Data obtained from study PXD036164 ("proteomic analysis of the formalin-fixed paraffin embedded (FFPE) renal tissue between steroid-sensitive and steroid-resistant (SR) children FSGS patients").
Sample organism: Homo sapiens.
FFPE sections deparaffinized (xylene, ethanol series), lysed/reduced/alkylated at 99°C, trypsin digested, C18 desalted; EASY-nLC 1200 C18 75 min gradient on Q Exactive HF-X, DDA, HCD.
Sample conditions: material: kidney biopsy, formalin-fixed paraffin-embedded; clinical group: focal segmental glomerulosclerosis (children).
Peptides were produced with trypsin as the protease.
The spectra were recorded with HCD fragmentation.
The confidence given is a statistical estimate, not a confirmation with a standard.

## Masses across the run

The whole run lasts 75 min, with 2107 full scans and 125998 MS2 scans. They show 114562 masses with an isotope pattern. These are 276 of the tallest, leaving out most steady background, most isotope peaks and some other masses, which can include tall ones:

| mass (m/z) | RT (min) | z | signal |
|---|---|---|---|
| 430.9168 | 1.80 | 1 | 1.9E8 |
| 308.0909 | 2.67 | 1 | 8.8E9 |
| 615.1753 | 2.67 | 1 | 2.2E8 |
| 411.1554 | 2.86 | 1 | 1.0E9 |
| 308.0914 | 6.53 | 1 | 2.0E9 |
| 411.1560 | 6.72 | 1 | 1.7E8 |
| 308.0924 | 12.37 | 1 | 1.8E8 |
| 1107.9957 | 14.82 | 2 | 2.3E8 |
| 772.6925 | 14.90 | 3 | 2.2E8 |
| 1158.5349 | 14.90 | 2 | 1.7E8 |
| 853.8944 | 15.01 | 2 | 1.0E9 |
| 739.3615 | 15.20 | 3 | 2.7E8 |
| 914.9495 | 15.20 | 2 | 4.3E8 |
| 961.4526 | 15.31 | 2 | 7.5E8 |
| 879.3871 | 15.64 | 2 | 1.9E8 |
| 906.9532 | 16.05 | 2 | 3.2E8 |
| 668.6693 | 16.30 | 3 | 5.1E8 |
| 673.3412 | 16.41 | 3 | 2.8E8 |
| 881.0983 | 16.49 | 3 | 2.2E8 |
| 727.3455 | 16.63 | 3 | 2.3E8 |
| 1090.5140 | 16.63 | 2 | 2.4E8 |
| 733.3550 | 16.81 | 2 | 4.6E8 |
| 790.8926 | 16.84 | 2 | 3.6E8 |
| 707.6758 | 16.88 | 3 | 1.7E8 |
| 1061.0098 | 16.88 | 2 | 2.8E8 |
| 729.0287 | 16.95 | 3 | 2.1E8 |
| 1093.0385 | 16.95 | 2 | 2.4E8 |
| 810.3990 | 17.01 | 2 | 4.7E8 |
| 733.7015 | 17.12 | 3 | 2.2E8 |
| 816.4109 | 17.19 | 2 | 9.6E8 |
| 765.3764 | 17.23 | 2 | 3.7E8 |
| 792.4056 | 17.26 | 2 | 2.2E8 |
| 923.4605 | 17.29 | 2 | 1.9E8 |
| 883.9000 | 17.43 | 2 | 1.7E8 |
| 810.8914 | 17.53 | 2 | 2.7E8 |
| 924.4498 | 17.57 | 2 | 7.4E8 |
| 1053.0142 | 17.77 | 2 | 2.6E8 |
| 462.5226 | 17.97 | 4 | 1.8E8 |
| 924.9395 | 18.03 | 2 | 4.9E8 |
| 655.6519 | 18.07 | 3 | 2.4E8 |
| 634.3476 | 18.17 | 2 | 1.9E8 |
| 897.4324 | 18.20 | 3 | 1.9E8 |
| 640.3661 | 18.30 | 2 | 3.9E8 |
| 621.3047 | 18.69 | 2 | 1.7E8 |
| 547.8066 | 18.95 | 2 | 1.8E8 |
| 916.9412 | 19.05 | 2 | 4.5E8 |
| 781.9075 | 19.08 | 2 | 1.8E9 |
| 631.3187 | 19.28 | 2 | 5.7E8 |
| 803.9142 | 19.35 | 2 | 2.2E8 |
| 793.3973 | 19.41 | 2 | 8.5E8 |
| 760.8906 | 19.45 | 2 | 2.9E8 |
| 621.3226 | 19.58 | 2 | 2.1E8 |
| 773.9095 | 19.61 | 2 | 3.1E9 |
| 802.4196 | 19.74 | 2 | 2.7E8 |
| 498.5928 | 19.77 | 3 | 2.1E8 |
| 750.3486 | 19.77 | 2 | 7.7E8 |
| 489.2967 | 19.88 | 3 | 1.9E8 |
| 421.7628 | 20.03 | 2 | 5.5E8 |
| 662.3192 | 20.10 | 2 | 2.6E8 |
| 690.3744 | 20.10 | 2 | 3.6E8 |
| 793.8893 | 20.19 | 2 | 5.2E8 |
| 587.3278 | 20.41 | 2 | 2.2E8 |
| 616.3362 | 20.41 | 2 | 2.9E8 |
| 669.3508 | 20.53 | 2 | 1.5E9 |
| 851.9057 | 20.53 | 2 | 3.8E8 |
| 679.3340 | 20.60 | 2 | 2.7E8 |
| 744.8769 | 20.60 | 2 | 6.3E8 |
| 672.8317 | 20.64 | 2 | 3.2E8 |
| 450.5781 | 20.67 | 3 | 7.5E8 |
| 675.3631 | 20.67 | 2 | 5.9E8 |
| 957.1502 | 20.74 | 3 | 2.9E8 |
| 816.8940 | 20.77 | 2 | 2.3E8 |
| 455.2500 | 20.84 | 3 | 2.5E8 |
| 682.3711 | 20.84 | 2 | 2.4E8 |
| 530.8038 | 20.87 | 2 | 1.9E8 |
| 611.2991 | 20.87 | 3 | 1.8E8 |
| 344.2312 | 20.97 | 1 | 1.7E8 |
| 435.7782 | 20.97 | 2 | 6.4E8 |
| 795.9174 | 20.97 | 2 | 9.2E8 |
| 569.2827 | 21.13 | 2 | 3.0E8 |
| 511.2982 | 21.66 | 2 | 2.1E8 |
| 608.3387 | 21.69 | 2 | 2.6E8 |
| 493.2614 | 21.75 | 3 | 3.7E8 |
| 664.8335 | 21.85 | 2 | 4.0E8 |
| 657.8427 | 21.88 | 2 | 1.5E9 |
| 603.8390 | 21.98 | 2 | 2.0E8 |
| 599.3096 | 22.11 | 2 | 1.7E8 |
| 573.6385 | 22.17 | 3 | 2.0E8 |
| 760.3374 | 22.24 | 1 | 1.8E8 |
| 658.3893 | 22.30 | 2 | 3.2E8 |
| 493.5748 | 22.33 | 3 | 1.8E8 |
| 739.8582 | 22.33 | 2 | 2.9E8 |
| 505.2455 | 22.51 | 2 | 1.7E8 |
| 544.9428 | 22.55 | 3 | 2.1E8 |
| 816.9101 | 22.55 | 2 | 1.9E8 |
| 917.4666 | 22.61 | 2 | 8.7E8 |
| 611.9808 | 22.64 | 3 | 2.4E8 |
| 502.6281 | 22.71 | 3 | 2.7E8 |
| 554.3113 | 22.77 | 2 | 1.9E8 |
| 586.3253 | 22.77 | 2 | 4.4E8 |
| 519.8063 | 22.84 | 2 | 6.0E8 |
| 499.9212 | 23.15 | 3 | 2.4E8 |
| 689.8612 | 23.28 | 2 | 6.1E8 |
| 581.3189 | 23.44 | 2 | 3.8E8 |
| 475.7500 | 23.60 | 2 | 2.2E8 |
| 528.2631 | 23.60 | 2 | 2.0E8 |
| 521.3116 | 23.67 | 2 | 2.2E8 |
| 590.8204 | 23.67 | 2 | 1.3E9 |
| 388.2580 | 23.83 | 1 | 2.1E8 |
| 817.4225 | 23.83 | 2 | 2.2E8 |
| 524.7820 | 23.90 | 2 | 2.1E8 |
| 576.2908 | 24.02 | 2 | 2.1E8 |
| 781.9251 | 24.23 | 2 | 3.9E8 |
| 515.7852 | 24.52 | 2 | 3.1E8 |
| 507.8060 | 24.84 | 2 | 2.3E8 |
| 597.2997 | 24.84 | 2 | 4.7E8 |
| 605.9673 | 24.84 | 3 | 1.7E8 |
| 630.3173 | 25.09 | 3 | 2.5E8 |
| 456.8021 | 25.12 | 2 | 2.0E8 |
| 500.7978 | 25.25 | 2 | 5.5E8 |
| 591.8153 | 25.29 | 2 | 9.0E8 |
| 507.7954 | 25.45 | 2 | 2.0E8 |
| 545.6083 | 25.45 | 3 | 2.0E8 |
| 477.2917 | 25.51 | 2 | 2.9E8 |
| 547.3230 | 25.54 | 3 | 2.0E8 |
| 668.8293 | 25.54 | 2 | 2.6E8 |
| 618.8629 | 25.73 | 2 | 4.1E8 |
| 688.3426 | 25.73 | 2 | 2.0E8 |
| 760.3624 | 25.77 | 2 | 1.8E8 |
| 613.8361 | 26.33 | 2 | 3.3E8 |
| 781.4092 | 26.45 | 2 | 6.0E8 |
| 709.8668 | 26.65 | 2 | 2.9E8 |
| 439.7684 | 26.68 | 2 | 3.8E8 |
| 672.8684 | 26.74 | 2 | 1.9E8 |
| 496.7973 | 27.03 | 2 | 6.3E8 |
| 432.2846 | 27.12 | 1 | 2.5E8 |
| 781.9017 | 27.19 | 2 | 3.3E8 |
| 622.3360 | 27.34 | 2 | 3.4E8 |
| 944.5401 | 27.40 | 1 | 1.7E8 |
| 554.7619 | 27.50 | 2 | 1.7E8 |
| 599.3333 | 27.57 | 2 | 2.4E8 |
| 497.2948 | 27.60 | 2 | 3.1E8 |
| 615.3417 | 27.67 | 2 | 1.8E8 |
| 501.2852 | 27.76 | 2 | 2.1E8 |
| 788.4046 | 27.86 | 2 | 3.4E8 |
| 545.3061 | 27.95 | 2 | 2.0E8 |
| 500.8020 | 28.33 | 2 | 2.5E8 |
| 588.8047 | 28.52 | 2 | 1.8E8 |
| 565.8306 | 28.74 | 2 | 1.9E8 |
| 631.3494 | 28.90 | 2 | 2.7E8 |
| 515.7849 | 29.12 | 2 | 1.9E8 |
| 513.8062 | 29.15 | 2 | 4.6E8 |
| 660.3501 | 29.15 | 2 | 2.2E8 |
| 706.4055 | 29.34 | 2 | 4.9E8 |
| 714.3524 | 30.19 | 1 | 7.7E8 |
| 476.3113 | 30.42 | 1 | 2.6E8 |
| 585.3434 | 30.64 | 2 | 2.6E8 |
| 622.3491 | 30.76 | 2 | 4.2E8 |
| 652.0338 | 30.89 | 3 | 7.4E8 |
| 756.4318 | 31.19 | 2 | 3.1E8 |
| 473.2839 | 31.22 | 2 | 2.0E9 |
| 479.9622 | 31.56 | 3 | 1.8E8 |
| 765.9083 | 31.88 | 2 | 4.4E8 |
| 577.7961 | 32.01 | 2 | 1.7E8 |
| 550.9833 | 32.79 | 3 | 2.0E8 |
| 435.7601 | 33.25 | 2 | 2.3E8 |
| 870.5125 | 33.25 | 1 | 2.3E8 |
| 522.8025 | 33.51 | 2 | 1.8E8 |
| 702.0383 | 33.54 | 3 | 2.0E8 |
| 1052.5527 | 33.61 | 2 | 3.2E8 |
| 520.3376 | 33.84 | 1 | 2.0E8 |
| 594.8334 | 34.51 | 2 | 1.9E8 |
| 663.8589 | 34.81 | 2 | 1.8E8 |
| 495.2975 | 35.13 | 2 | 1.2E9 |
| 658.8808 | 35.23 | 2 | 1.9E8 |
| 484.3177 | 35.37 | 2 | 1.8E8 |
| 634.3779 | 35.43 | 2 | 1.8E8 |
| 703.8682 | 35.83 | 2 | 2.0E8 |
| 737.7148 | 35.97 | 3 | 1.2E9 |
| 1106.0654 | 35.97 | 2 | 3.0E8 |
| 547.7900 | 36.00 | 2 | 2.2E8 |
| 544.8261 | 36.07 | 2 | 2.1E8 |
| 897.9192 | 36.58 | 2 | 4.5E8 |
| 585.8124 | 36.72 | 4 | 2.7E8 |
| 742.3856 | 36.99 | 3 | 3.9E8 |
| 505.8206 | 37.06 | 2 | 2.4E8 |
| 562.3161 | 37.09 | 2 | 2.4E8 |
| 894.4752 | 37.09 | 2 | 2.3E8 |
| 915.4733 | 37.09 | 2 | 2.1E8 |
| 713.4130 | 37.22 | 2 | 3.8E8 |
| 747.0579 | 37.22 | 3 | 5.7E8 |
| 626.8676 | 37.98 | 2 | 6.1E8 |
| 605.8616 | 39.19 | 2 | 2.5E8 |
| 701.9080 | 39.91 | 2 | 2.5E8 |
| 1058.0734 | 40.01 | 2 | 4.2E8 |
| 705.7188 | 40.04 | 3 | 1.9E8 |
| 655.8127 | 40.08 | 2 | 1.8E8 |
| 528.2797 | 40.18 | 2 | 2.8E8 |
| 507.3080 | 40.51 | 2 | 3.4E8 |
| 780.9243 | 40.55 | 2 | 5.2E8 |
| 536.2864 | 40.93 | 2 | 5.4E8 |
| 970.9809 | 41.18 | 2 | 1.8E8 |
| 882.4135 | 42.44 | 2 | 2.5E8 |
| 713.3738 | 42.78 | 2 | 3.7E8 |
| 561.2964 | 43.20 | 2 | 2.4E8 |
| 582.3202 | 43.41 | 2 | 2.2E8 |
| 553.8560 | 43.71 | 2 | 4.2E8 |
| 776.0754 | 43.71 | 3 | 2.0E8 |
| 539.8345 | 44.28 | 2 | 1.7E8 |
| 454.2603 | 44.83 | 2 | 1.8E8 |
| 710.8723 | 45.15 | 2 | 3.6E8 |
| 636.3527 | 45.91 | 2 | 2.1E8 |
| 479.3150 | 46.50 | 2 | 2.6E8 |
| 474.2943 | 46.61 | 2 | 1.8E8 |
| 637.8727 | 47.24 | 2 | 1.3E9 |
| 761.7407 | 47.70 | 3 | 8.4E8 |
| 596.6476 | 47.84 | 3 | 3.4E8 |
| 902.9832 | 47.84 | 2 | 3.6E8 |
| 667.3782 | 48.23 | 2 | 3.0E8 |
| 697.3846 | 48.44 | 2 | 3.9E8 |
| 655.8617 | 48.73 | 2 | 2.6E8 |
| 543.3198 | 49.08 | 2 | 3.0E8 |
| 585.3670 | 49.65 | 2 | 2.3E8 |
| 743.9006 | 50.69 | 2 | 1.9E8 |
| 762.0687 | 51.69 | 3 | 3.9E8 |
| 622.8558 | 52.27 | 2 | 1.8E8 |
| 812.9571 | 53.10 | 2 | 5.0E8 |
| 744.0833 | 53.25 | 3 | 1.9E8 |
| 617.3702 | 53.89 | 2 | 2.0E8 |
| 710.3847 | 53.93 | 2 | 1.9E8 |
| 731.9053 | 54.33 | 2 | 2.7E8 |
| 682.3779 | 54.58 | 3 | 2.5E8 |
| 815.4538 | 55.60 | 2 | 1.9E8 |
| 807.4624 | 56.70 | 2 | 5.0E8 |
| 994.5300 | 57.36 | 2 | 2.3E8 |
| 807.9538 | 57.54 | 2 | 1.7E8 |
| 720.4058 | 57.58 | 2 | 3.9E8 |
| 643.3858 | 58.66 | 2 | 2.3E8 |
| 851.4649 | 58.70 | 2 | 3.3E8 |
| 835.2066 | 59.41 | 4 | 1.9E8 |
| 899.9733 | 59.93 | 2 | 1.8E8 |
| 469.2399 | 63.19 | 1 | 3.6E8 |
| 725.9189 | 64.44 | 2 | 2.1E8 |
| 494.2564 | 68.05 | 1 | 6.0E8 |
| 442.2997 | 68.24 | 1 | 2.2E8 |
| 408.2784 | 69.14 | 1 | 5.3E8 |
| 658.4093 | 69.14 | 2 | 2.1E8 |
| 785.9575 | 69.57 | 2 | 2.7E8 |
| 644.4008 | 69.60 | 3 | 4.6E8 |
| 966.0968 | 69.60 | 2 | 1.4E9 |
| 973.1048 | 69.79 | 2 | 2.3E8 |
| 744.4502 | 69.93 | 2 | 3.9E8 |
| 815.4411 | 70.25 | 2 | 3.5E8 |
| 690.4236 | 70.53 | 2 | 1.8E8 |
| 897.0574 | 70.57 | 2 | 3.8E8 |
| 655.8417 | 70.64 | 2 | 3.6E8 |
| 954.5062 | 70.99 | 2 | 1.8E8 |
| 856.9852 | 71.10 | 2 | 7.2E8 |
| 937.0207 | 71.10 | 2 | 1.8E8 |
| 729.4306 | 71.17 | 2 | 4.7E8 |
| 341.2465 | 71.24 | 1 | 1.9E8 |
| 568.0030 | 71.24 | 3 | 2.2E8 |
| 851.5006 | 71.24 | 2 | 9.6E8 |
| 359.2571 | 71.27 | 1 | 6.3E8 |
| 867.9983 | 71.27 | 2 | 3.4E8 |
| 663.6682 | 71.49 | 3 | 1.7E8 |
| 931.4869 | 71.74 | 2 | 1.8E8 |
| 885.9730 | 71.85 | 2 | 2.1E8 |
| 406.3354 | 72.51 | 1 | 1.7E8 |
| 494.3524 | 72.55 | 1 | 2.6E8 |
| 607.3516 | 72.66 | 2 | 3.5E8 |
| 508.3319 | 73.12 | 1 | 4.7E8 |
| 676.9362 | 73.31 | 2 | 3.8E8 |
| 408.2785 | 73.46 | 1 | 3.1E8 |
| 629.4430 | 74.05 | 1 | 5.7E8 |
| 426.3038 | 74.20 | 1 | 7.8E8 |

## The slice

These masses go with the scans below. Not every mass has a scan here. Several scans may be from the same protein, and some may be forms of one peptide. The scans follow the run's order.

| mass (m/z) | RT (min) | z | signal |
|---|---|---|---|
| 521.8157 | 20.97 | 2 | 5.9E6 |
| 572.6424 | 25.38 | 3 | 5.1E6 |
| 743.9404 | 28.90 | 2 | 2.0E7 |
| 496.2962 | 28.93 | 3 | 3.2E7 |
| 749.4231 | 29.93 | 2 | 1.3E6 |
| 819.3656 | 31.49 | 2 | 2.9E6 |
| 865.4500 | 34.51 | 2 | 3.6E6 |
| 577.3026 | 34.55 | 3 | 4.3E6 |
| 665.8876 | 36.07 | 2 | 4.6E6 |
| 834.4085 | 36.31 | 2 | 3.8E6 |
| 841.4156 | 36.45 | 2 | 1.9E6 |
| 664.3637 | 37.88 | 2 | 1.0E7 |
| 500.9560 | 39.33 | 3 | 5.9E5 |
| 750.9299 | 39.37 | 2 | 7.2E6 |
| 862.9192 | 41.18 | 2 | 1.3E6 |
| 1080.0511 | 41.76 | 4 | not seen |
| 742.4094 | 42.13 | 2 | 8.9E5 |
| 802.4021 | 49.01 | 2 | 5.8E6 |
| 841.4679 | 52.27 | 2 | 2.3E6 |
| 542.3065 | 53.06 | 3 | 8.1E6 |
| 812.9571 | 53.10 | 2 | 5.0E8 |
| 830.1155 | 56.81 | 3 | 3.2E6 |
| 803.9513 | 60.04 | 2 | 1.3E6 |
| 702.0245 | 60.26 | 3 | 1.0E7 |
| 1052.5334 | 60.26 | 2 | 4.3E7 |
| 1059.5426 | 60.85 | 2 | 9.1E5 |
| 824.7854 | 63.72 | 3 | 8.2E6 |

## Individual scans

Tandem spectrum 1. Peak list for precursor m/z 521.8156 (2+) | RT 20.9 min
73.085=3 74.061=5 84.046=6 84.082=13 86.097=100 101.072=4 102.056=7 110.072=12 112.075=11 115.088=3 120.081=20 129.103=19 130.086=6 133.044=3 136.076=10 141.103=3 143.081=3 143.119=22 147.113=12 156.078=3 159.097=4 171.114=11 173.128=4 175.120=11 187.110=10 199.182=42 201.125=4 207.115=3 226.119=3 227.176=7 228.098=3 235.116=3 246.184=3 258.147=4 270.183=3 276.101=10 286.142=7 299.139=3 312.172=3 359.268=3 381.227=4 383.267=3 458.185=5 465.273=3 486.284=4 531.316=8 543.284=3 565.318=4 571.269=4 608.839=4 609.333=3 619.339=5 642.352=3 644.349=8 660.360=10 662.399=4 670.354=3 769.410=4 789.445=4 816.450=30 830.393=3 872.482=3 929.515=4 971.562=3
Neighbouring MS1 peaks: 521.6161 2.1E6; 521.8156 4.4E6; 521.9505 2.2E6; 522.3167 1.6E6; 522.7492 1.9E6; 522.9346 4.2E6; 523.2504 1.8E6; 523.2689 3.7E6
Top hit: LIK[+27.9949]EGDIVK
P(correct): 0.90
Annotation:
| m/z | ion |
|---|---|
| 86.097 | L/I immonium |
| 199.182 | a2 |
| 816.450 | y7 |
| 129.103 | y1-H2O |
| 84.082 | K-NH3 immonium |
| 147.113 | y1 |
| 660.360 | y6 |
| 531.316 | y5 |
| 227.176 | b2 |
| 102.056 | E immonium |
| 286.142 | internal K[+27.9949]E |
| 84.046 | E-H2O immonium |
| 130.086 | y1-NH3 |
| 258.147 | internal K[+27.9949]E-CO |
| 642.352 | y6-H2O |
| 359.268 | y3 |
| 246.184 | y2 |
| 383.267 | b3 |
| 465.273 | y8++ |
| 270.183 | internal IK[+27.9949] |

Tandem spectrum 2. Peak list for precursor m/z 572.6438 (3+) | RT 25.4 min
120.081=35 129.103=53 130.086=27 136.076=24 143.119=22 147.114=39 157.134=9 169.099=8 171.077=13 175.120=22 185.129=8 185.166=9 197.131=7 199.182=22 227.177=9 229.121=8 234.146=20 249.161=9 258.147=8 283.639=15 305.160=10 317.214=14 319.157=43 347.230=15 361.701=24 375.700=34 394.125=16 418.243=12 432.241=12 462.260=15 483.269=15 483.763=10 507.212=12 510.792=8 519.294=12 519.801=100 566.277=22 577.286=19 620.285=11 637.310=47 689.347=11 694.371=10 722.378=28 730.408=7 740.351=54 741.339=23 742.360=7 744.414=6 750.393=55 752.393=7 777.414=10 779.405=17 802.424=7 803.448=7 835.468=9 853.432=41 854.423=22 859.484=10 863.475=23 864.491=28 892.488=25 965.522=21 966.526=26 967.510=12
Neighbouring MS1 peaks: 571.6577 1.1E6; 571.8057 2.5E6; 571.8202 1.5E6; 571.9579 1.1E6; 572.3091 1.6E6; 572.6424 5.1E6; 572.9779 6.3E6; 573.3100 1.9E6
Top hit: DNGK[+14.0157]HALIIYDDLSK
P(correct): 0.65
Runners-up: D[+14.0157]NGKHALIIYDDLSK (prob. 0.20); another sequence or form (prob. 0.15)
Annotation (first sequence):
| m/z | ion |
|---|---|
| 750.393 | b7 |
| 740.351 | y6 |
| 129.103 | y1-H2O |
| 637.310 | b6 |
| 319.157 | b6++ |
| 853.432 | y7 |
| 147.114 | y1 |
| 375.700 | b7++ |
| 130.086 | y1-NH3 |
| 966.526 | y8 |
| 136.076 | Y immonium |
| 863.475 | b8 |
| 566.277 | b5 |
| 199.182 | internal LI-CO |
| 234.146 | y2 |
| 577.286 | y5 |
| 394.125 | internal YDD |
| 283.639 | b5++ |
| 462.260 | y4 |
| 347.230 | y3 |
| 507.212 | internal IYDD |
| 432.241 | b8++ |
| 620.285 | b6-NH3 |
| 483.763 | y8++ |
| 157.134 | internal AL-CO |
| 227.177 | internal LI |
| 185.129 | internal AL |
| 229.121 | internal DL |

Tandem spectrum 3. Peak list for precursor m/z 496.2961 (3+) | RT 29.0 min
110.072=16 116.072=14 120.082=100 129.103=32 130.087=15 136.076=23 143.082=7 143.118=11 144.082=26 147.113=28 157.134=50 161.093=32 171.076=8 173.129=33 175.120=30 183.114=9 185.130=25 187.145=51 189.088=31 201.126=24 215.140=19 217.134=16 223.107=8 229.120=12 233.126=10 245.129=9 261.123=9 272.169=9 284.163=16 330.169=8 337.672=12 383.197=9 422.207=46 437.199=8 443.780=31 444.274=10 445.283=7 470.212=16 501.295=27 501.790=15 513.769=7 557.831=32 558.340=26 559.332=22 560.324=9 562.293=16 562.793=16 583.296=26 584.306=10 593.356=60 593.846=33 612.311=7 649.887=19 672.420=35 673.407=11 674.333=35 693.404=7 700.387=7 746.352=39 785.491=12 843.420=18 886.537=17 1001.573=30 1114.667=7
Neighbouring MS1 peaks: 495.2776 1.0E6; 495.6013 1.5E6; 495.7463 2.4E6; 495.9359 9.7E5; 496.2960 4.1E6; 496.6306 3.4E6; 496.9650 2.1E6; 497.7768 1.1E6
Top hit: TSIAIDTIINQK[+14.0157]R
P(correct): 0.90
Annotation:
| m/z | ion |
|---|---|
| 593.356 | y10++ |
| 672.420 | y5 |
| 161.093 | a2 |
| 557.831 | y9++ |
| 189.088 | b2 |
| 443.780 | y7++ |
| 175.120 | y1 |
| 1001.573 | y8 |
| 501.295 | y8++ |
| 559.332 | y4 |
| 649.887 | y11++ |
| 886.537 | y7 |
| 284.163 | b3-H2O |
| 785.491 | y6 |
| 171.076 | b2-H2O |
| 330.169 | internal IDT |
| 693.404 | y12++ |
| 445.283 | y3 |
| 1114.667 | y9 |

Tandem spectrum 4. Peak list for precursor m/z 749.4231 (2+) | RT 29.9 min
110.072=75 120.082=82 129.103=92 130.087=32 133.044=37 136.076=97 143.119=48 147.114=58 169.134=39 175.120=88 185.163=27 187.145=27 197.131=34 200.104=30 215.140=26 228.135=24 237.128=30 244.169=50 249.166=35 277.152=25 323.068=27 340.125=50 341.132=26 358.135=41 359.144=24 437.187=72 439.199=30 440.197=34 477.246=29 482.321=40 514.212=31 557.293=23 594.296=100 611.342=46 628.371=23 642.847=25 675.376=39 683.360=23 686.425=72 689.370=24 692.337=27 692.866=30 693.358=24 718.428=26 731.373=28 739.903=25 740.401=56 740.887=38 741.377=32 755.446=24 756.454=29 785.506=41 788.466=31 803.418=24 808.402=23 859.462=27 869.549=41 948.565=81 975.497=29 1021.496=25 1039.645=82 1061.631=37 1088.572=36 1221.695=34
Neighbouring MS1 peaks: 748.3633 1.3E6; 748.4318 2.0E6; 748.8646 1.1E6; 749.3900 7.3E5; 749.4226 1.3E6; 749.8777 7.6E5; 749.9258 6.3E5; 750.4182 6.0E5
Top hit: LYC[+57.0215]IYVAIGQK[+14.0157]R
P(correct): 0.85
Runners-up: another sequence or form (prob. 0.15)
Annotation:
| m/z | ion |
|---|---|
| 136.076 | Y immonium |
| 175.120 | y1 |
| 948.565 | y8 |
| 437.187 | b3 |
| 686.425 | y6 |
| 740.401 | p-H2O++ |
| 611.342 | y10++ |
| 785.506 | y7 |
| 1061.631 | y9 |
| 133.044 | C(cam) immonium |
| 1221.695 | y10 |
| 692.866 | y11++ |
| 277.152 | b2 |

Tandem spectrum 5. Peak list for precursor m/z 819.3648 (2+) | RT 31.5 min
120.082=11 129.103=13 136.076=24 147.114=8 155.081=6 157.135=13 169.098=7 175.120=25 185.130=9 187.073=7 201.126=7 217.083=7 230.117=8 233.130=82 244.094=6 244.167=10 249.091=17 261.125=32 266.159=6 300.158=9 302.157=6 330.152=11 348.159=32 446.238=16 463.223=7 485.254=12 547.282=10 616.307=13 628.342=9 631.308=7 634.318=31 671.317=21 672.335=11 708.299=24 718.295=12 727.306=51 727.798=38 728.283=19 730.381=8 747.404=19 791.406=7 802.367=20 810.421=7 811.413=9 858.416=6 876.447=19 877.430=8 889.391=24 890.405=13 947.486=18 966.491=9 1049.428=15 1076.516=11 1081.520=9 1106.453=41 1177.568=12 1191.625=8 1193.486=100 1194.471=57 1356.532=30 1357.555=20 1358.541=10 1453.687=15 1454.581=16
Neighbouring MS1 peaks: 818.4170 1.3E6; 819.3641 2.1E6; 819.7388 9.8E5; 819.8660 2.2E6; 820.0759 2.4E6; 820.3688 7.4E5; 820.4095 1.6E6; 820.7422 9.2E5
Top hit: LAPYSGC[+57.0215]SMGEYFR
P(correct): 0.99
Annotation:
| m/z | ion |
|---|---|
| 1193.486 | y10 |
| 727.306 | y12++ |
| 1106.453 | y9 |
| 348.159 | internal PYS |
| 1356.532 | y11 |
| 175.120 | y1 |
| 136.076 | Y immonium |
| 889.391 | y7 |
| 671.317 | y5 |
| 802.367 | y6 |
| 1049.428 | y8 |
| 157.135 | a2 |
| 485.254 | y3 |
| 718.295 | y12-H2O++ |
| 120.082 | F immonium |
| 185.130 | b2 |

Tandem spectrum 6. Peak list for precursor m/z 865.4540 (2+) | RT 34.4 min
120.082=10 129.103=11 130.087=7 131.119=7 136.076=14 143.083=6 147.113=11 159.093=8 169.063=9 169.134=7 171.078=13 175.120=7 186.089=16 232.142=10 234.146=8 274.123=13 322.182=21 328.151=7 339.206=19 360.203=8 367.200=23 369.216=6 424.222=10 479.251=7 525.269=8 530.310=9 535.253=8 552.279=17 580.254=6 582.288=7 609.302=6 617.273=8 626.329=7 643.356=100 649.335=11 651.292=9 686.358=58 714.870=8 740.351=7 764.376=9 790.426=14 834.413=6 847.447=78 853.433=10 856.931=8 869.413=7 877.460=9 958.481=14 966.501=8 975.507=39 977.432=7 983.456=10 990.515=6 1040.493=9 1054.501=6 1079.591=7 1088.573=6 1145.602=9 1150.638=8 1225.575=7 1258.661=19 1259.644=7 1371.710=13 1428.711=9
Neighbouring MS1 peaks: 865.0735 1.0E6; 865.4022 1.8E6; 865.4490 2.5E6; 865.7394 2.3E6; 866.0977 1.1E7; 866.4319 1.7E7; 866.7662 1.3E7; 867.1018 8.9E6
Top hit: [+27.9949]-DNGKHALIIYDDLSK
P(correct): 0.20
Runners-up: DNGK[+27.9949]HALIIYDDLSK (prob. 0.15); another sequence or form (prob. 0.65)
Annotation (first sequence):
| m/z | ion |
|---|---|
| 136.076 | Y immonium |
| 147.113 | y1 |
| 129.103 | y1-H2O |
| 853.433 | y7 |
| 651.292 | b6 |
| 877.460 | b8 |
| 764.376 | b7 |
| 234.146 | y2 |
| 856.931 | p-NH3++ |
| 1150.638 | y10 |
| 966.501 | y8 |
| 1079.591 | y9 |
| 740.351 | y6 |
| 130.087 | y1-NH3 |
| 580.254 | b5 |

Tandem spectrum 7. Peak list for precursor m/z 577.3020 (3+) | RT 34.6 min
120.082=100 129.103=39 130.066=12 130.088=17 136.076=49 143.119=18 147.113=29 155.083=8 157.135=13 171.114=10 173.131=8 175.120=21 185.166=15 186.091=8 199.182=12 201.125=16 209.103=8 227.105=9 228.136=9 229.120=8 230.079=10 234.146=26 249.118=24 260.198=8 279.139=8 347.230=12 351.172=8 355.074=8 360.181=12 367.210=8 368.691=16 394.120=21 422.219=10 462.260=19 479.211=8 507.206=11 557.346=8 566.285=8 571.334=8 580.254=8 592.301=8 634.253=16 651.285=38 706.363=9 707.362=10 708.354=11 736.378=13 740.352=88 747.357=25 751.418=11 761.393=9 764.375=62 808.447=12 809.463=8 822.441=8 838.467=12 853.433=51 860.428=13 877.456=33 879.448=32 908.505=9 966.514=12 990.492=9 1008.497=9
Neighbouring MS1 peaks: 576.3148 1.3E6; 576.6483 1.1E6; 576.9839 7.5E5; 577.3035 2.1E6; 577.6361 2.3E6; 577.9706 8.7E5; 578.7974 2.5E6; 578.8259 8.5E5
Top hit: DNGK[+27.9949]HALIIYDDLSK
P(correct): 0.75
Runners-up: [+27.9949]-DNGKHALIIYDDLSK (prob. 0.10)
Annotation (first sequence):
| m/z | ion |
|---|---|
| 740.352 | y6 |
| 764.375 | b7 |
| 853.433 | y7 |
| 136.076 | Y immonium |
| 129.103 | y1-H2O |
| 651.285 | b6 |
| 877.456 | b8 |
| 147.113 | y1 |
| 234.146 | y2 |
| 462.260 | y4 |
| 130.088 | y1-NH3 |
| 201.125 | internal LS |
| 634.253 | b6-NH3 |
| 736.378 | a7 |
| 860.428 | b8-NH3 |
| 966.514 | y8 |
| 347.230 | y3 |
| 422.219 | internal GK[+27.9949]HA |
| 230.079 | b2 |
| 580.254 | b5 |
| 173.131 | internal LS-CO |
| 209.103 | internal HA |
| 229.120 | internal DL |

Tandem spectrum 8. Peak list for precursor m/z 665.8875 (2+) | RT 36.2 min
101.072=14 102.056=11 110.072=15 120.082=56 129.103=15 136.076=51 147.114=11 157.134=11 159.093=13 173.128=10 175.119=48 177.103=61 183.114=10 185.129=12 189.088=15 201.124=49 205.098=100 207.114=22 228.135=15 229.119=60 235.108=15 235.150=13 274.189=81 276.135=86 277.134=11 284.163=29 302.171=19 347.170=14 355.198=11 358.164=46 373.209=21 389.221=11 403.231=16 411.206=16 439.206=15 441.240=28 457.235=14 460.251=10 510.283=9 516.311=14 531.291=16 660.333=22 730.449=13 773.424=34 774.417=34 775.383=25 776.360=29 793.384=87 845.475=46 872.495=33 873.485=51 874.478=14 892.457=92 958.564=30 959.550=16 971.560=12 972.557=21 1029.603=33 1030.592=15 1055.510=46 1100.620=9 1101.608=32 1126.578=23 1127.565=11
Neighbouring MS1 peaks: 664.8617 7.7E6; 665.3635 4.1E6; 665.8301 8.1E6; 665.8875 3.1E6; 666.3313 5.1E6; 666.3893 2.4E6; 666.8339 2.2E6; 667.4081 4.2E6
Top hit: no reliable match

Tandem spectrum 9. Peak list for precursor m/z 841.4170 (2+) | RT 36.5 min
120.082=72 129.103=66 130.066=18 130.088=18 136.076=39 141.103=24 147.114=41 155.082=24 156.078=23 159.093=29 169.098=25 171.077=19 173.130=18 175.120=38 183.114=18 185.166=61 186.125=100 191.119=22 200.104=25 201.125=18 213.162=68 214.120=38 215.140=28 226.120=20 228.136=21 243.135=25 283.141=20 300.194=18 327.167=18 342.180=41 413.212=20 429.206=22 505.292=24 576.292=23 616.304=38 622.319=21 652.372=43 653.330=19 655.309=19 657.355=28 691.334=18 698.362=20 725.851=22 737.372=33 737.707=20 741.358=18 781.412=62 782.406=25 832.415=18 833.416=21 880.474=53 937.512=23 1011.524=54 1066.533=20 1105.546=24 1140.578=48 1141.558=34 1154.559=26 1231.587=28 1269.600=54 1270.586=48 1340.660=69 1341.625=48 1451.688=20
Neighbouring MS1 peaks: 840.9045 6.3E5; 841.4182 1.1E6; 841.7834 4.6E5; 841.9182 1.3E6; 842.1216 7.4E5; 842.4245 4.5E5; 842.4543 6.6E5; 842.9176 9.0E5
Top hit: no peptide assigned

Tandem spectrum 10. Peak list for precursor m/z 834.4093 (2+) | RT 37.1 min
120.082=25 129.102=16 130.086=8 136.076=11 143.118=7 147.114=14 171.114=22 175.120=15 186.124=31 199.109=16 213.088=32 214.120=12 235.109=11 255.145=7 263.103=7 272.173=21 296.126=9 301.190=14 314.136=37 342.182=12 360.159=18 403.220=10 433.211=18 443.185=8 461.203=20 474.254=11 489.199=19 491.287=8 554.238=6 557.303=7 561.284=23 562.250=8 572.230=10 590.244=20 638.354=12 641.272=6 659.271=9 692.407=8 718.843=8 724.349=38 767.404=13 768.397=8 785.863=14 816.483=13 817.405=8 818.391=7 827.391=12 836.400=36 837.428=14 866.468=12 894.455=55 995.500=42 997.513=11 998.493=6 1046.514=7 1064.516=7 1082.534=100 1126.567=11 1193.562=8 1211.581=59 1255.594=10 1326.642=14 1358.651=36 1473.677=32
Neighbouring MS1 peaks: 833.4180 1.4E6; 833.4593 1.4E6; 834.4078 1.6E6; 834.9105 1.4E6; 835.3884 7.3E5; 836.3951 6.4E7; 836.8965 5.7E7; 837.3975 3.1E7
Top hit: NVQAEEMVEFSSGLK
P(correct): 0.99
Annotation:
| m/z | ion |
|---|---|
| 186.124 | a2 |
| 120.082 | F immonium |
| 129.102 | y1-H2O |
| 1326.642 | y12 |
| 147.114 | y1 |
| 767.404 | y7 |
| 342.182 | b3 |
| 214.120 | b2 |
| 866.468 | y8 |
| 638.354 | y6 |
| 1126.567 | y10 |
| 997.513 | y9 |
| 474.254 | y5-NH3 |
| 1255.594 | y11 |
| 491.287 | y5 |
| 130.086 | y1-NH3 |
| 718.843 | y13-H2O++ |

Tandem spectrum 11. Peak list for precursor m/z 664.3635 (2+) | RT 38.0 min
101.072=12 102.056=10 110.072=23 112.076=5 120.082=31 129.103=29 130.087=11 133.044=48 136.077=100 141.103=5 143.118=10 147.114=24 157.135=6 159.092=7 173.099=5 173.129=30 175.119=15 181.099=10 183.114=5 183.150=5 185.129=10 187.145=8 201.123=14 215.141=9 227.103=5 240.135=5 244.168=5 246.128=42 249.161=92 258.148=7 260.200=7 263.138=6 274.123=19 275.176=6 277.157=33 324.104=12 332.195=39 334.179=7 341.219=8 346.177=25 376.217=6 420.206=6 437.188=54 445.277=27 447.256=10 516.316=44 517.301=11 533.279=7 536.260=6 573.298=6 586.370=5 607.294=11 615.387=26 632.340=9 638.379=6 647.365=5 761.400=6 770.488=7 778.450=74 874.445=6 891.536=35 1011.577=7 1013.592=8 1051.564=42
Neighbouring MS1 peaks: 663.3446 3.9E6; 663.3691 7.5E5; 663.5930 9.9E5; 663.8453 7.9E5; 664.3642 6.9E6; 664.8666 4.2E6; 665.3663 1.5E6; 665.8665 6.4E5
Compared with scan 4, this peptide measures about 170.12 Da lighter. The peaks in common include that scan's b2 and b3. Moved by the same mass: that scan's y6 to 516.316 (y5 here), y7 to 615.387 (y6 here), y8 to 778.450 (y7 here), y10 to 1051.564 (y9 here).
Top hit: LYC[+57.0215]IYVAIGQK
P(correct): 0.99
Annotation:
| m/z | ion |
|---|---|
| 136.077 | Y immonium |
| 249.161 | a2 |
| 778.450 | y7 |
| 437.188 | b3 |
| 133.044 | C(cam) immonium |
| 516.316 | y5 |
| 1051.564 | y9 |
| 246.128 | internal C[+57.0215]I-CO |
| 332.195 | y3 |
| 891.536 | y8 |
| 277.157 | b2 |
| 129.103 | y1-H2O |
| 445.277 | y4 |
| 615.387 | y6 |
| 147.114 | y1 |
| 274.123 | internal C[+57.0215]I |
| 101.072 | Q immonium |
| 324.104 | internal YC[+57.0215] |
| 130.087 | y1-NH3 |
| 185.129 | internal AI |
| 341.219 | internal VAIG |
| 334.179 | internal YVA |
| 258.148 | y2-NH3 |
| 263.138 | internal YV |
| 536.260 | internal C[+57.0215]IYV |
| 157.135 | internal AI-CO |
| 275.176 | y2 |

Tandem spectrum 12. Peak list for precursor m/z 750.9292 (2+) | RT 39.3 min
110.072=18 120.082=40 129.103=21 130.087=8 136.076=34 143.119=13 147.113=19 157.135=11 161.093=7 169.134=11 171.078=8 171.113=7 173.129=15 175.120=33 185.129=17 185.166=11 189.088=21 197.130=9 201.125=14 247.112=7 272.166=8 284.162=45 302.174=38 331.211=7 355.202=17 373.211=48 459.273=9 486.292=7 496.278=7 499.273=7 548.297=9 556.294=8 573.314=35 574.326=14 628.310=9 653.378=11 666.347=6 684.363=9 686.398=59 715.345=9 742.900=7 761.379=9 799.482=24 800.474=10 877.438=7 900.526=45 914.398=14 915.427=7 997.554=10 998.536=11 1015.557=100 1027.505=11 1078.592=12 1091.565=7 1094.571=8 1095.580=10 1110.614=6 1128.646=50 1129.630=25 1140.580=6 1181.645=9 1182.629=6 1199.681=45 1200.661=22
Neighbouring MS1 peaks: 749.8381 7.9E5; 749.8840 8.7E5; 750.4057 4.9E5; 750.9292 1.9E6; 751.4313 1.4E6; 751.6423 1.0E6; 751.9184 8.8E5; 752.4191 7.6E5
Against scan 3, this peptide measures about 13.98 Da heavier. Recurring here: scan 3's b2 and y1. Shifted by that mass: that scan's y4 to 573.314, y5 to 686.398, y6 to 799.482, y7 to 900.526, y8 to 1015.557.
Top hit: TSIAIDTIINQK[+27.9949]R
P(correct): 0.90
Annotation:
| m/z | ion |
|---|---|
| 1015.557 | y8 |
| 686.398 | y5 |
| 1128.646 | y9 |
| 373.211 | b4 |
| 1199.681 | y10 |
| 900.526 | y7 |
| 284.162 | b3-H2O |
| 302.174 | b3 |
| 573.314 | y4 |
| 175.120 | y1 |
| 799.482 | y6 |
| 189.088 | b2 |
| 355.202 | b4-H2O |
| 185.129 | internal IA |
| 173.129 | internal SI-CO |
| 201.125 | internal SI |
| 157.135 | internal IA-CO |
| 998.536 | y8-NH3 |
| 997.554 | y8-H2O |
| 684.363 | b7-H2O |
| 459.273 | y3 |
| 171.078 | b2-H2O |
| 161.093 | a2 |
| 486.292 | b5 |
| 499.273 | y8-H2O++ |
| 331.211 | y2 |

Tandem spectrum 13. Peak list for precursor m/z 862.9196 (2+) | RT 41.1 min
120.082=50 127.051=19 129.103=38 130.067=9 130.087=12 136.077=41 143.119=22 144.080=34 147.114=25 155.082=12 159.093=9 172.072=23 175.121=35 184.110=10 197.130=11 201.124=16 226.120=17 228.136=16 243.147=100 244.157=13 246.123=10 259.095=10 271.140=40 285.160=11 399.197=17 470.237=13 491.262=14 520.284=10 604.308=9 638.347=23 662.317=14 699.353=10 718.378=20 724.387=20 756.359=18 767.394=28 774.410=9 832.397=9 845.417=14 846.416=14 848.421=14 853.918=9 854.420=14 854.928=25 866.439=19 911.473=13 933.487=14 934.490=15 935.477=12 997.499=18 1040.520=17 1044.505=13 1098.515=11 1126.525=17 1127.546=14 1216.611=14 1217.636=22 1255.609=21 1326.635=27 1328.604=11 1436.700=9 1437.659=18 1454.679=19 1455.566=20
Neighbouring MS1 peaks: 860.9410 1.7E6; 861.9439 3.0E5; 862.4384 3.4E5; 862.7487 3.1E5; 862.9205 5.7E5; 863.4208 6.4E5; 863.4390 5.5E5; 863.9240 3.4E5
Compared with scan 10, this peptide measures about 57.02 Da heavier. Shared peaks include that scan's y1, y6, y7, y9, y11 and y12. Shifted by that mass: scan 10's b2 to 271.140, b3 to 399.197.
Top hit: [+57.0215]-NVQAEEMVEFSSGLK
P(correct): 0.90
Annotation:
| m/z | ion |
|---|---|
| 243.147 | a2 |
| 120.082 | F immonium |
| 271.140 | b2 |
| 129.103 | y1-H2O |
| 767.394 | y7 |
| 1326.635 | y12 |
| 854.928 | p-H2O++ 2nd isotope |
| 147.114 | y1 |
| 172.072 | b1 |
| 638.347 | y6 |
| 1255.609 | y11 |
| 1454.679 | y13 |
| 1437.659 | y13-NH3 |
| 997.499 | y9 |
| 399.197 | b3 |
| 1126.525 | y10 |
| 854.420 | p-H2O++ isotope |
| 470.237 | b4 |
| 130.087 | y1-NH3 |
| 1436.700 | y13-H2O |
| 853.918 | p-H2O++ |

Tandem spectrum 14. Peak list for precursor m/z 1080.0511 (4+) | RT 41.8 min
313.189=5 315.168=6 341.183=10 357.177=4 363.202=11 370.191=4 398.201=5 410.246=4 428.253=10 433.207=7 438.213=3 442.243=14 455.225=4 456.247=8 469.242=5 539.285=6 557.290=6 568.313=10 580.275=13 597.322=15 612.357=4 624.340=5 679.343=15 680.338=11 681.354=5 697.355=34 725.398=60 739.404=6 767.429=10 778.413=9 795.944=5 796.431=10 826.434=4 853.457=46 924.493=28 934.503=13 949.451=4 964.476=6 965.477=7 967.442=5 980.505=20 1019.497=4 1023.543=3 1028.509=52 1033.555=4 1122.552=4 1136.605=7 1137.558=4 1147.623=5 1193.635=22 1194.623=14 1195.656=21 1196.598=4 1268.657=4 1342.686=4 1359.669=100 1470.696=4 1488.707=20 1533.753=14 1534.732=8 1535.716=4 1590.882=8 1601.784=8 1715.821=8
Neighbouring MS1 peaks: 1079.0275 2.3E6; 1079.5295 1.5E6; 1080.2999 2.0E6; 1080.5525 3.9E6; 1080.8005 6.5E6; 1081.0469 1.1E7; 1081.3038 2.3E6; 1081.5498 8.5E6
Top hit: VHGLRN[+0.9840]VQAEEMVEFSSGLKGMSLNLEPDNVGVVVFGNDK selected as M+1
P(correct): 0.25
Runners-up: VHGLRNVQAEEMVEFSSGLKGMSLN[+0.9840]LEPDNVGVVVFGNDK selected as M+1 (prob. 0.20); VHGLRNVQ[+0.9840]AEEMVEFSSGLKGMSLNLEPDNVGVVVFGNDK selected as M+1 (prob. 0.05); another sequence or form (prob. 0.50)
Annotation (first sequence):
| m/z | ion |
|---|---|
| 1359.669 | y13 |
| 1488.707 | y14 |
| 679.343 | y6 |
| 442.243 | internal GLRN[+0.9840] |
| 934.503 | y9 |
| 580.275 | y5 |
| 680.338 | y13++ |
| 428.253 | internal SLNL |
| 778.413 | y7 |
| 433.207 | y4 |
| 315.168 | internal SLN |
| 1147.623 | y11 |
| 1470.696 | y14-H2O |
| 357.177 | internal NLE |
| 1033.555 | y10 |
| 949.451 | b17-NH3++ |
| 1342.686 | y13-NH3 |

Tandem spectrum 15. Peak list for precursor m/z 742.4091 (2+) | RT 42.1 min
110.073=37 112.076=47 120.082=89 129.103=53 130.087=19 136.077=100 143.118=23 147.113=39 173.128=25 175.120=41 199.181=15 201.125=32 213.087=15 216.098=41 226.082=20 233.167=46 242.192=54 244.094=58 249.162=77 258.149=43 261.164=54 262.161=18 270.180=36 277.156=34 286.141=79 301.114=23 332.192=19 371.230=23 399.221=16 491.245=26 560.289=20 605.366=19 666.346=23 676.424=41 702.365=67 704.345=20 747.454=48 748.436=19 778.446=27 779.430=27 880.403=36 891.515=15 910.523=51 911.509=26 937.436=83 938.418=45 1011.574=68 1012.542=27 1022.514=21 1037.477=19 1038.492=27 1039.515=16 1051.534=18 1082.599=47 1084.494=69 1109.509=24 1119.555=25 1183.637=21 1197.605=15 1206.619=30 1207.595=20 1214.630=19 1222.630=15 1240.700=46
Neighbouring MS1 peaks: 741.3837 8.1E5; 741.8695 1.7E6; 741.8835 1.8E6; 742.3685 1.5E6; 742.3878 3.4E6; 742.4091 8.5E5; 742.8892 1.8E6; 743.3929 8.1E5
Top hit: K[+27.9949]LYC[+57.0215]IYVAIGQK
P(correct): 0.40
Runners-up: another sequence or form (prob. 0.60)
Annotation:
| m/z | ion |
|---|---|
| 136.077 | Y immonium |
| 129.103 | a1 |
| 258.149 | y2-NH3 |
| 147.113 | y1 |
| 270.180 | b2 |
| 778.446 | y7 |
| 1022.514 | b8-NH3 |
| 130.087 | y1-NH3 |
| 332.192 | y3 |
| 1214.630 | y10 |
| 1039.515 | b8 |
| 1197.605 | y10-NH3 |
| 891.515 | y8 |

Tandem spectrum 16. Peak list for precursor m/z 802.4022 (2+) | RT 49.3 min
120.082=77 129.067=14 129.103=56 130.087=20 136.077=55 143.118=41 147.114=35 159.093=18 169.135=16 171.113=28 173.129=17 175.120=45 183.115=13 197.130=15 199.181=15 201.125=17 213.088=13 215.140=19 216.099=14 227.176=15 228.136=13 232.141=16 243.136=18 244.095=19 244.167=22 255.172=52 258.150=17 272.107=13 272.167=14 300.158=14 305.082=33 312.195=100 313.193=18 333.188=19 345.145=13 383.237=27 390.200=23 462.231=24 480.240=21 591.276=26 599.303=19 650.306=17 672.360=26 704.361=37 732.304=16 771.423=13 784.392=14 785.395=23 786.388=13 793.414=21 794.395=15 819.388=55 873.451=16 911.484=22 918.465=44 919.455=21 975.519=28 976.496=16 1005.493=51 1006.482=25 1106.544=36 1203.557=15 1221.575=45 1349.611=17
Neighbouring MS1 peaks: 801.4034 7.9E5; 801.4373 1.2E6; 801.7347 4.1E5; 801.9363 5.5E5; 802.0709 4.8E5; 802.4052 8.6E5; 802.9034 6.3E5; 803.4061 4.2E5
Top hit: [+27.9949]-ILGADTSVDLEETGR
P(correct): 0.85
Runners-up: another sequence or form (prob. 0.15)
Annotation:
| m/z | ion |
|---|---|
| 312.195 | b3 |
| 819.388 | y7 |
| 255.172 | b2 |
| 1005.493 | y9 |
| 1221.575 | y11 |
| 175.120 | y1 |
| 918.465 | y8 |
| 143.118 | internal LG-CO |
| 704.361 | y6 |
| 1106.544 | y10 |
| 171.113 | internal LG |
| 591.276 | y5 |
| 462.231 | y4 |
| 785.395 | b8 |
| 480.240 | b5-H2O |
| 333.188 | y3 |
| 599.303 | b6 |
| 244.095 | internal GAD |
| 215.140 | internal LE-CO |
| 243.136 | internal LE |
| 1349.611 | y13 |
| 232.141 | y2 |
| 227.176 | a2 |
| 1203.557 | y11-H2O |
| 129.067 | internal GA |
| 345.145 | internal GADT |

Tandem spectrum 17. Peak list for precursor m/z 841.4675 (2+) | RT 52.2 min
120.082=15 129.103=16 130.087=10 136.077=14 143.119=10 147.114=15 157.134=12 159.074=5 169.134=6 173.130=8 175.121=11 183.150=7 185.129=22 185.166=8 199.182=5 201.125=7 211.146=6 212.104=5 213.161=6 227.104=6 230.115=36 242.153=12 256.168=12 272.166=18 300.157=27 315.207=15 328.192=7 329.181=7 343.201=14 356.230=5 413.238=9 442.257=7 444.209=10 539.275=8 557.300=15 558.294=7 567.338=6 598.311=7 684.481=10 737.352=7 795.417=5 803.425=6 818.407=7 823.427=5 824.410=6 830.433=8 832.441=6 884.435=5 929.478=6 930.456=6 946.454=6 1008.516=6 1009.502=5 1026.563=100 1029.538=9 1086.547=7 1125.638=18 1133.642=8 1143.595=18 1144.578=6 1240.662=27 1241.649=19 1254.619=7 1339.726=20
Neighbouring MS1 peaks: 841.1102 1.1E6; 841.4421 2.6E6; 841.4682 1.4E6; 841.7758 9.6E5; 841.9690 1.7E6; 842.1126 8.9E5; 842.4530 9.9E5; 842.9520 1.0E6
Top hit: TGAIVDVPVGE[+57.0215]ELLGR
P(correct): 0.35
Runners-up: TGAIVDVPVGEE[+57.0215]LLGR (prob. 0.35); another sequence or form (prob. 0.30)
Annotation (first sequence):
| m/z | ion |
|---|---|
| 1026.563 | y9 |
| 230.115 | b3 |
| 1240.662 | y11 |
| 1339.726 | y12 |
| 1125.638 | y10 |
| 557.300 | b6 |
| 315.207 | a4 |
| 343.201 | b4 |
| 242.153 | internal GAI |
| 175.121 | y1 |
| 539.275 | b6-H2O |
| 830.433 | y7 |
| 328.192 | y3-NH3 |
| 832.441 | p-H2O++ |
| 159.074 | b2 |
| 212.104 | b3-H2O |

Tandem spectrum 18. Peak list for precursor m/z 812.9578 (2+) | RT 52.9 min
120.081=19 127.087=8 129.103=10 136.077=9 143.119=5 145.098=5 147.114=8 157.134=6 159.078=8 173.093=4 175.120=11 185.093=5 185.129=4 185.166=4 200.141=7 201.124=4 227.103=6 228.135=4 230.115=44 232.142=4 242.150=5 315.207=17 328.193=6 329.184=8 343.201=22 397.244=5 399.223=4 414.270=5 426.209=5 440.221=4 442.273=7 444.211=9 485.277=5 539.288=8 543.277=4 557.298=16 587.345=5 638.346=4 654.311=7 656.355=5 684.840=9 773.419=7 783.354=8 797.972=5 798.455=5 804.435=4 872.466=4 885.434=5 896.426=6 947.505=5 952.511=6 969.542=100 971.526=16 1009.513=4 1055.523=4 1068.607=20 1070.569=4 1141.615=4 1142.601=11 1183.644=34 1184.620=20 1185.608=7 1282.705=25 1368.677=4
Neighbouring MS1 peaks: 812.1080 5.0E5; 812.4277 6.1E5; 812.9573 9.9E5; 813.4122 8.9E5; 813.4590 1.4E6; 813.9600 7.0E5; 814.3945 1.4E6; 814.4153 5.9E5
Top hit: TGAIVDVPVGEELLGR
P(correct): 0.99
Annotation:
| m/z | ion |
|---|---|
| 969.542 | y9 |
| 230.115 | b3 |
| 1183.644 | y11 |
| 1282.705 | y12 |
| 343.201 | b4 |
| 1068.607 | y10 |
| 315.207 | a4 |
| 557.298 | b6 |
| 175.120 | y1 |
| 159.078 | b2 |
| 539.288 | b6-H2O |
| 773.419 | y7 |
| 442.273 | b5 |
| 157.134 | internal AI-CO |
| 952.511 | y9-NH3 |
| 656.355 | b7 |
| 587.345 | y5 |
| 485.277 | y9++ |
| 242.150 | internal GAI |
| 804.435 | p-NH3++ |
| 185.129 | internal AI |
| 638.346 | b7-H2O |
| 232.142 | y2 |

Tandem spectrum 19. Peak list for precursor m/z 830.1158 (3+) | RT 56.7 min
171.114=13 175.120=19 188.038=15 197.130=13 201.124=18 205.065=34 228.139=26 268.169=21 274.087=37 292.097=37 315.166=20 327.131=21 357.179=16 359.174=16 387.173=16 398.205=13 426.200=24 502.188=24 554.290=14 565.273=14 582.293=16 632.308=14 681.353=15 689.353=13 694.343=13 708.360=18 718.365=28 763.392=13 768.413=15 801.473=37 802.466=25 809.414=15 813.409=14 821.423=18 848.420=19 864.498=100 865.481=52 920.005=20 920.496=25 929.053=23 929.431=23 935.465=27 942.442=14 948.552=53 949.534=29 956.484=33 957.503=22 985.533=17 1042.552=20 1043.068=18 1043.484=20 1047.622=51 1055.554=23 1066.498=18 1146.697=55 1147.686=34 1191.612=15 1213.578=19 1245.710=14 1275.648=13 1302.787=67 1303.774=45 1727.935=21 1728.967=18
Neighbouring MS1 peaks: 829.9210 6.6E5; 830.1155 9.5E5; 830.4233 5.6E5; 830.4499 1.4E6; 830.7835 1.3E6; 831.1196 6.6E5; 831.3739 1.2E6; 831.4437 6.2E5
Top hit: GM[+15.9949]SLNLEPDNVGVVVFGNDK[+14.0157]LIK
P(correct): 0.60
Runners-up: GM[+15.9949]SLNLEPDNVGVVVFGND[+14.0157]KLIK (prob. 0.15); GM[+15.9949]SLNLEPDNVGVVVFGNDKLIK[+14.0157] (prob. 0.05); another sequence or form (prob. 0.20)
Annotation (first sequence):
| m/z | ion |
|---|---|
| 864.498 | y16++ |
| 1302.787 | y12 |
| 1146.697 | y10 |
| 948.552 | y8 |
| 1047.622 | y9 |
| 274.087 | b3-H2O |
| 801.473 | y7 |
| 292.097 | b3 |
| 205.065 | b2 |
| 920.496 | y17-NH3++ |
| 426.200 | internal PDNV |
| 502.188 | b5-NH3 |
| 1727.935 | y16 |
| 327.131 | internal PDN |
| 315.166 | internal SLN |
| 920.005 | y17-H2O++ |
| 1042.552 | y19++ |
| 985.533 | y18++ |
| 357.179 | internal NLE |
| 387.173 | b4-H2O |
| 582.293 | internal PDNVGV |
| 632.308 | b6 |

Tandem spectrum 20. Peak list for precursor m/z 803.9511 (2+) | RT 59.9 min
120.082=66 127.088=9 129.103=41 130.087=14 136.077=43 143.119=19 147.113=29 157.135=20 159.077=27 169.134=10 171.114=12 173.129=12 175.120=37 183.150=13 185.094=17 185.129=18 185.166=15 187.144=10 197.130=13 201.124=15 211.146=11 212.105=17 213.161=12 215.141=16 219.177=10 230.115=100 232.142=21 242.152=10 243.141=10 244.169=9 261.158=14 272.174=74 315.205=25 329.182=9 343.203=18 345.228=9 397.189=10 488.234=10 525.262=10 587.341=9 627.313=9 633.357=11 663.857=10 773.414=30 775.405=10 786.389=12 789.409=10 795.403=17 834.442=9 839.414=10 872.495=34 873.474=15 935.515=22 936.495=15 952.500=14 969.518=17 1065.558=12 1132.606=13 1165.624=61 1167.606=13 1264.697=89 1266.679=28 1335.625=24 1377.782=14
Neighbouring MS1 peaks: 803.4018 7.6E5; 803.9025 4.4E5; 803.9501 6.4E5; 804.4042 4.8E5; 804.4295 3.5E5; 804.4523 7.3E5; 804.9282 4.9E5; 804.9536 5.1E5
Relative to scan 18, the neutral mass is about 18.01 Da lighter. The peaks in common include that scan's b2, b3, b4, y1, y2 and y7. Shifted by that mass: that scan's y11 to 1165.624, y12 to 1264.697.
Top hit: TGAIVD[-18.0106]VPVGEELLGR
P(correct): 0.85
Runners-up: another sequence or form (prob. 0.15)
Annotation:
| m/z | ion |
|---|---|
| 230.115 | b3 |
| 1264.697 | y12 |
| 1165.624 | y11 |
| 175.120 | y1 |
| 872.495 | y8 |
| 773.414 | y7 |
| 159.077 | b2 |
| 315.205 | a4 |
| 232.142 | y2 |
| 343.203 | b4 |
| 212.105 | b3-H2O |
| 873.474 | b10-H2O |
| 1377.782 | y13 |
| 952.500 | y9-NH3 |
| 242.152 | internal GAI |
| 345.228 | y3 |

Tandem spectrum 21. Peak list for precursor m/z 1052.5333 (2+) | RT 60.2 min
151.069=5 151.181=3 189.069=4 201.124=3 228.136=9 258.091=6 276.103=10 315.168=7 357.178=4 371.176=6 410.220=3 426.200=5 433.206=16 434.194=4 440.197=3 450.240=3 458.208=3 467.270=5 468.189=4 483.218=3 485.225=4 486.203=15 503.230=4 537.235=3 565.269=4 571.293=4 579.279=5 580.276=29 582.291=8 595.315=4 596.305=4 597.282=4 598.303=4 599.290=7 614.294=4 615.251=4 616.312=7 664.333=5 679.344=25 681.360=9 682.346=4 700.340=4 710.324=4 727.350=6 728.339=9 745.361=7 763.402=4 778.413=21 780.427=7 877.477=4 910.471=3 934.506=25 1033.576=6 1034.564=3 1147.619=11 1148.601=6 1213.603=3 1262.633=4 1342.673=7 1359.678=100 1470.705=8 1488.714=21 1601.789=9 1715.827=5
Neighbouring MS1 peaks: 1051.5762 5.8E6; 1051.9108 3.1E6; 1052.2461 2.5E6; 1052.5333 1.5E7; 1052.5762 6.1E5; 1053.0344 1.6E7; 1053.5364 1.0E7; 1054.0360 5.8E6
Top hit: GMSLNLEPDNVGVVVFGNDK
P(correct): 0.99
Annotation:
| m/z | ion |
|---|---|
| 1359.678 | y13 |
| 580.276 | y5 |
| 934.506 | y9 |
| 679.344 | y6 |
| 1488.714 | y14 |
| 778.413 | y7 |
| 433.206 | y4 |
| 486.203 | b5-NH3 |
| 1147.619 | y11 |
| 276.103 | b3 |
| 228.136 | internal LN |
| 1601.789 | y15 |
| 728.339 | b7-NH3 |
| 1470.705 | y14-H2O |
| 582.291 | internal PDNVGV |
| 1342.673 | y13-NH3 |
| 599.290 | b6-NH3 |
| 745.361 | b7 |
| 616.312 | b6 |
| 315.168 | internal SLN |
| 727.350 | b7-H2O |
| 258.091 | b3-H2O |
| 371.176 | b4-H2O |
| 1033.576 | y10 |
| 426.200 | internal PDNV |
| 189.069 | b2 |
| 1262.633 | y12 |
| 357.178 | internal NLE |
| 503.230 | b5 |
| 877.477 | y8 |
| 485.225 | b5-H2O |
| 598.303 | b6-H2O |
| 483.218 | internal PDNVG |
| 201.124 | internal SL |

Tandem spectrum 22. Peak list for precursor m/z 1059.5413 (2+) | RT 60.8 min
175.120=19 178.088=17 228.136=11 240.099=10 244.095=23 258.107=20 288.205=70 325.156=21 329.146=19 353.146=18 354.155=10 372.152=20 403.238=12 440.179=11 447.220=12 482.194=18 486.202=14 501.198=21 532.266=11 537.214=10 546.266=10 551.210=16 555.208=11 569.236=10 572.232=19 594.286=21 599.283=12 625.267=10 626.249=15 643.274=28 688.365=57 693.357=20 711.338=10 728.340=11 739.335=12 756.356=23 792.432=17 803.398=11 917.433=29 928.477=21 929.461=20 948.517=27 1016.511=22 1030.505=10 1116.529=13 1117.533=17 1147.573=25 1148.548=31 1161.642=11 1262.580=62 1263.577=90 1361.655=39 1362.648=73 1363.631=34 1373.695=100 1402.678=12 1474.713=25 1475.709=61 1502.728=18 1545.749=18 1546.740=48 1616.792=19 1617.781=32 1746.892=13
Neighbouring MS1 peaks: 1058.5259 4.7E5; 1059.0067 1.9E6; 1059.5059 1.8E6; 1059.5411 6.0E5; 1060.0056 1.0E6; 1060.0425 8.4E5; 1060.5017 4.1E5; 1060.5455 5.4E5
Top hit: unknown

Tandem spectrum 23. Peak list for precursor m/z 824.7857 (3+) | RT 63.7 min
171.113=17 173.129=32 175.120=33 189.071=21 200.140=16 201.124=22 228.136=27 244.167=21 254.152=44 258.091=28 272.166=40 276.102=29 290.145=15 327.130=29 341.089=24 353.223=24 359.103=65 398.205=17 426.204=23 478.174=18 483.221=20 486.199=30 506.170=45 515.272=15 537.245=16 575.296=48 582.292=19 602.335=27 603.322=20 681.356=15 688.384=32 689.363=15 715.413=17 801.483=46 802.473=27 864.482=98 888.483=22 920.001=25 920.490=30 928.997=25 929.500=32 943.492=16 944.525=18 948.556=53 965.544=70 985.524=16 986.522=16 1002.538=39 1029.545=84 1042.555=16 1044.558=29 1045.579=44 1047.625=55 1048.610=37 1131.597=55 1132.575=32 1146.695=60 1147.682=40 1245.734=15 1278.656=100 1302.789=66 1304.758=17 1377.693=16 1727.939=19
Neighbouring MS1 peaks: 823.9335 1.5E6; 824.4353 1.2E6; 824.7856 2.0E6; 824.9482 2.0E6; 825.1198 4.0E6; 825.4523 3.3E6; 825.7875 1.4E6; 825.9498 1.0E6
Top hit: unassigned

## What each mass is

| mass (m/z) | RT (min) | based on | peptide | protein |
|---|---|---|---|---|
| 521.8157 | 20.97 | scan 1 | LIK[+27.9949]EGDIVK | ATP5F1A (or a close relative) |
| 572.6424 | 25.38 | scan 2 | DNGK[+14.0157]HALIIYDDLSK (site uncertain) | ATP5F1A |
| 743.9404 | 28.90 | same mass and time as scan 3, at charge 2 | TSIAIDTIINQK[+14.0157]R | ATP5F1A |
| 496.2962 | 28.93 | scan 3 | TSIAIDTIINQK[+14.0157]R | ATP5F1A |
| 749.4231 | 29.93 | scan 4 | LYC[+57.0215]IYVAIGQK[+14.0157]R | ATP5F1A |
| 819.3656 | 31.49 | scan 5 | LAPYSGC[+57.0215]SMGEYFR | ATP5F1A |
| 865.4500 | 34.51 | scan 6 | [+27.9949]-DNGKHALIIYDDLSK (only a guess) | ATP5F1A, if the peptide is right |
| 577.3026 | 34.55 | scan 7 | DNGK[+27.9949]HALIIYDDLSK (site uncertain) | ATP5F1A |
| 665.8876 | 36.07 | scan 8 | no label | - |
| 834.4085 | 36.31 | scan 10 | NVQAEEMVEFSSGLK | ATP5F1A |
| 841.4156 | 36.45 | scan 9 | no label | - |
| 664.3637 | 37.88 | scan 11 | LYC[+57.0215]IYVAIGQK | ATP5F1A |
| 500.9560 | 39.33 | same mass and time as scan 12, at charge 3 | TSIAIDTIINQK[+27.9949]R | ATP5F1A |
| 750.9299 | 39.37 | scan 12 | TSIAIDTIINQK[+27.9949]R | ATP5F1A |
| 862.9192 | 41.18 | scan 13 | [+57.0215]-NVQAEEMVEFSSGLK | ATP5F1A |
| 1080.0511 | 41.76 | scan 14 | VHGLRN[+0.9840]VQAEEMVEFSSGLKGMSLNLEPDNVGVVVFGNDK selected as M+1 (only a guess) | ATP5F1A, if the peptide is right |
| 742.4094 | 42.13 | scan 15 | K[+27.9949]LYC[+57.0215]IYVAIGQK (only a guess) | ATP5F1A, if the peptide is right |
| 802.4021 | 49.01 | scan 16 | [+27.9949]-ILGADTSVDLEETGR | ATP5F1A |
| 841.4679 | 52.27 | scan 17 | TGAIVDVPVGE[+57.0215]ELLGR (only a guess) | ATP5F1A, if the peptide is right |
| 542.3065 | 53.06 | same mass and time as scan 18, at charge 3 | TGAIVDVPVGEELLGR | ATP5F1A |
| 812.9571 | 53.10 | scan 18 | TGAIVDVPVGEELLGR | ATP5F1A |
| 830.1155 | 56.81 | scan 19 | GM[+15.9949]SLNLEPDNVGVVVFGNDK[+14.0157]LIK (site uncertain) | ATP5F1A |
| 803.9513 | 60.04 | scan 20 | TGAIVD[-18.0106]VPVGEELLGR | ATP5F1A |
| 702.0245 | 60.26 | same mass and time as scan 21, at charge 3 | GMSLNLEPDNVGVVVFGNDK | ATP5F1A |
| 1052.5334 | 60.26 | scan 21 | GMSLNLEPDNVGVVVFGNDK | ATP5F1A |
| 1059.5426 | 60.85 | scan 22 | no label | - |
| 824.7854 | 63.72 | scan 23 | no label | - |

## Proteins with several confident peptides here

- Scans 1, 2, 3, 4, 5, 7, 10, 11, 12, 13, 16, 18, 19, 20 and 21: 11 peptides of ATP synthase F(1) complex subunit alpha, mitochondrial (ATP5F1A, P25705). These scans cover residues 59-73, 89-132, 134-149, 219-231, 242-253 and 288-316 of its 553 residues. 1 of the peptides could also come from a close relative. Scans 6, 14, 15 and 17 may belong here too.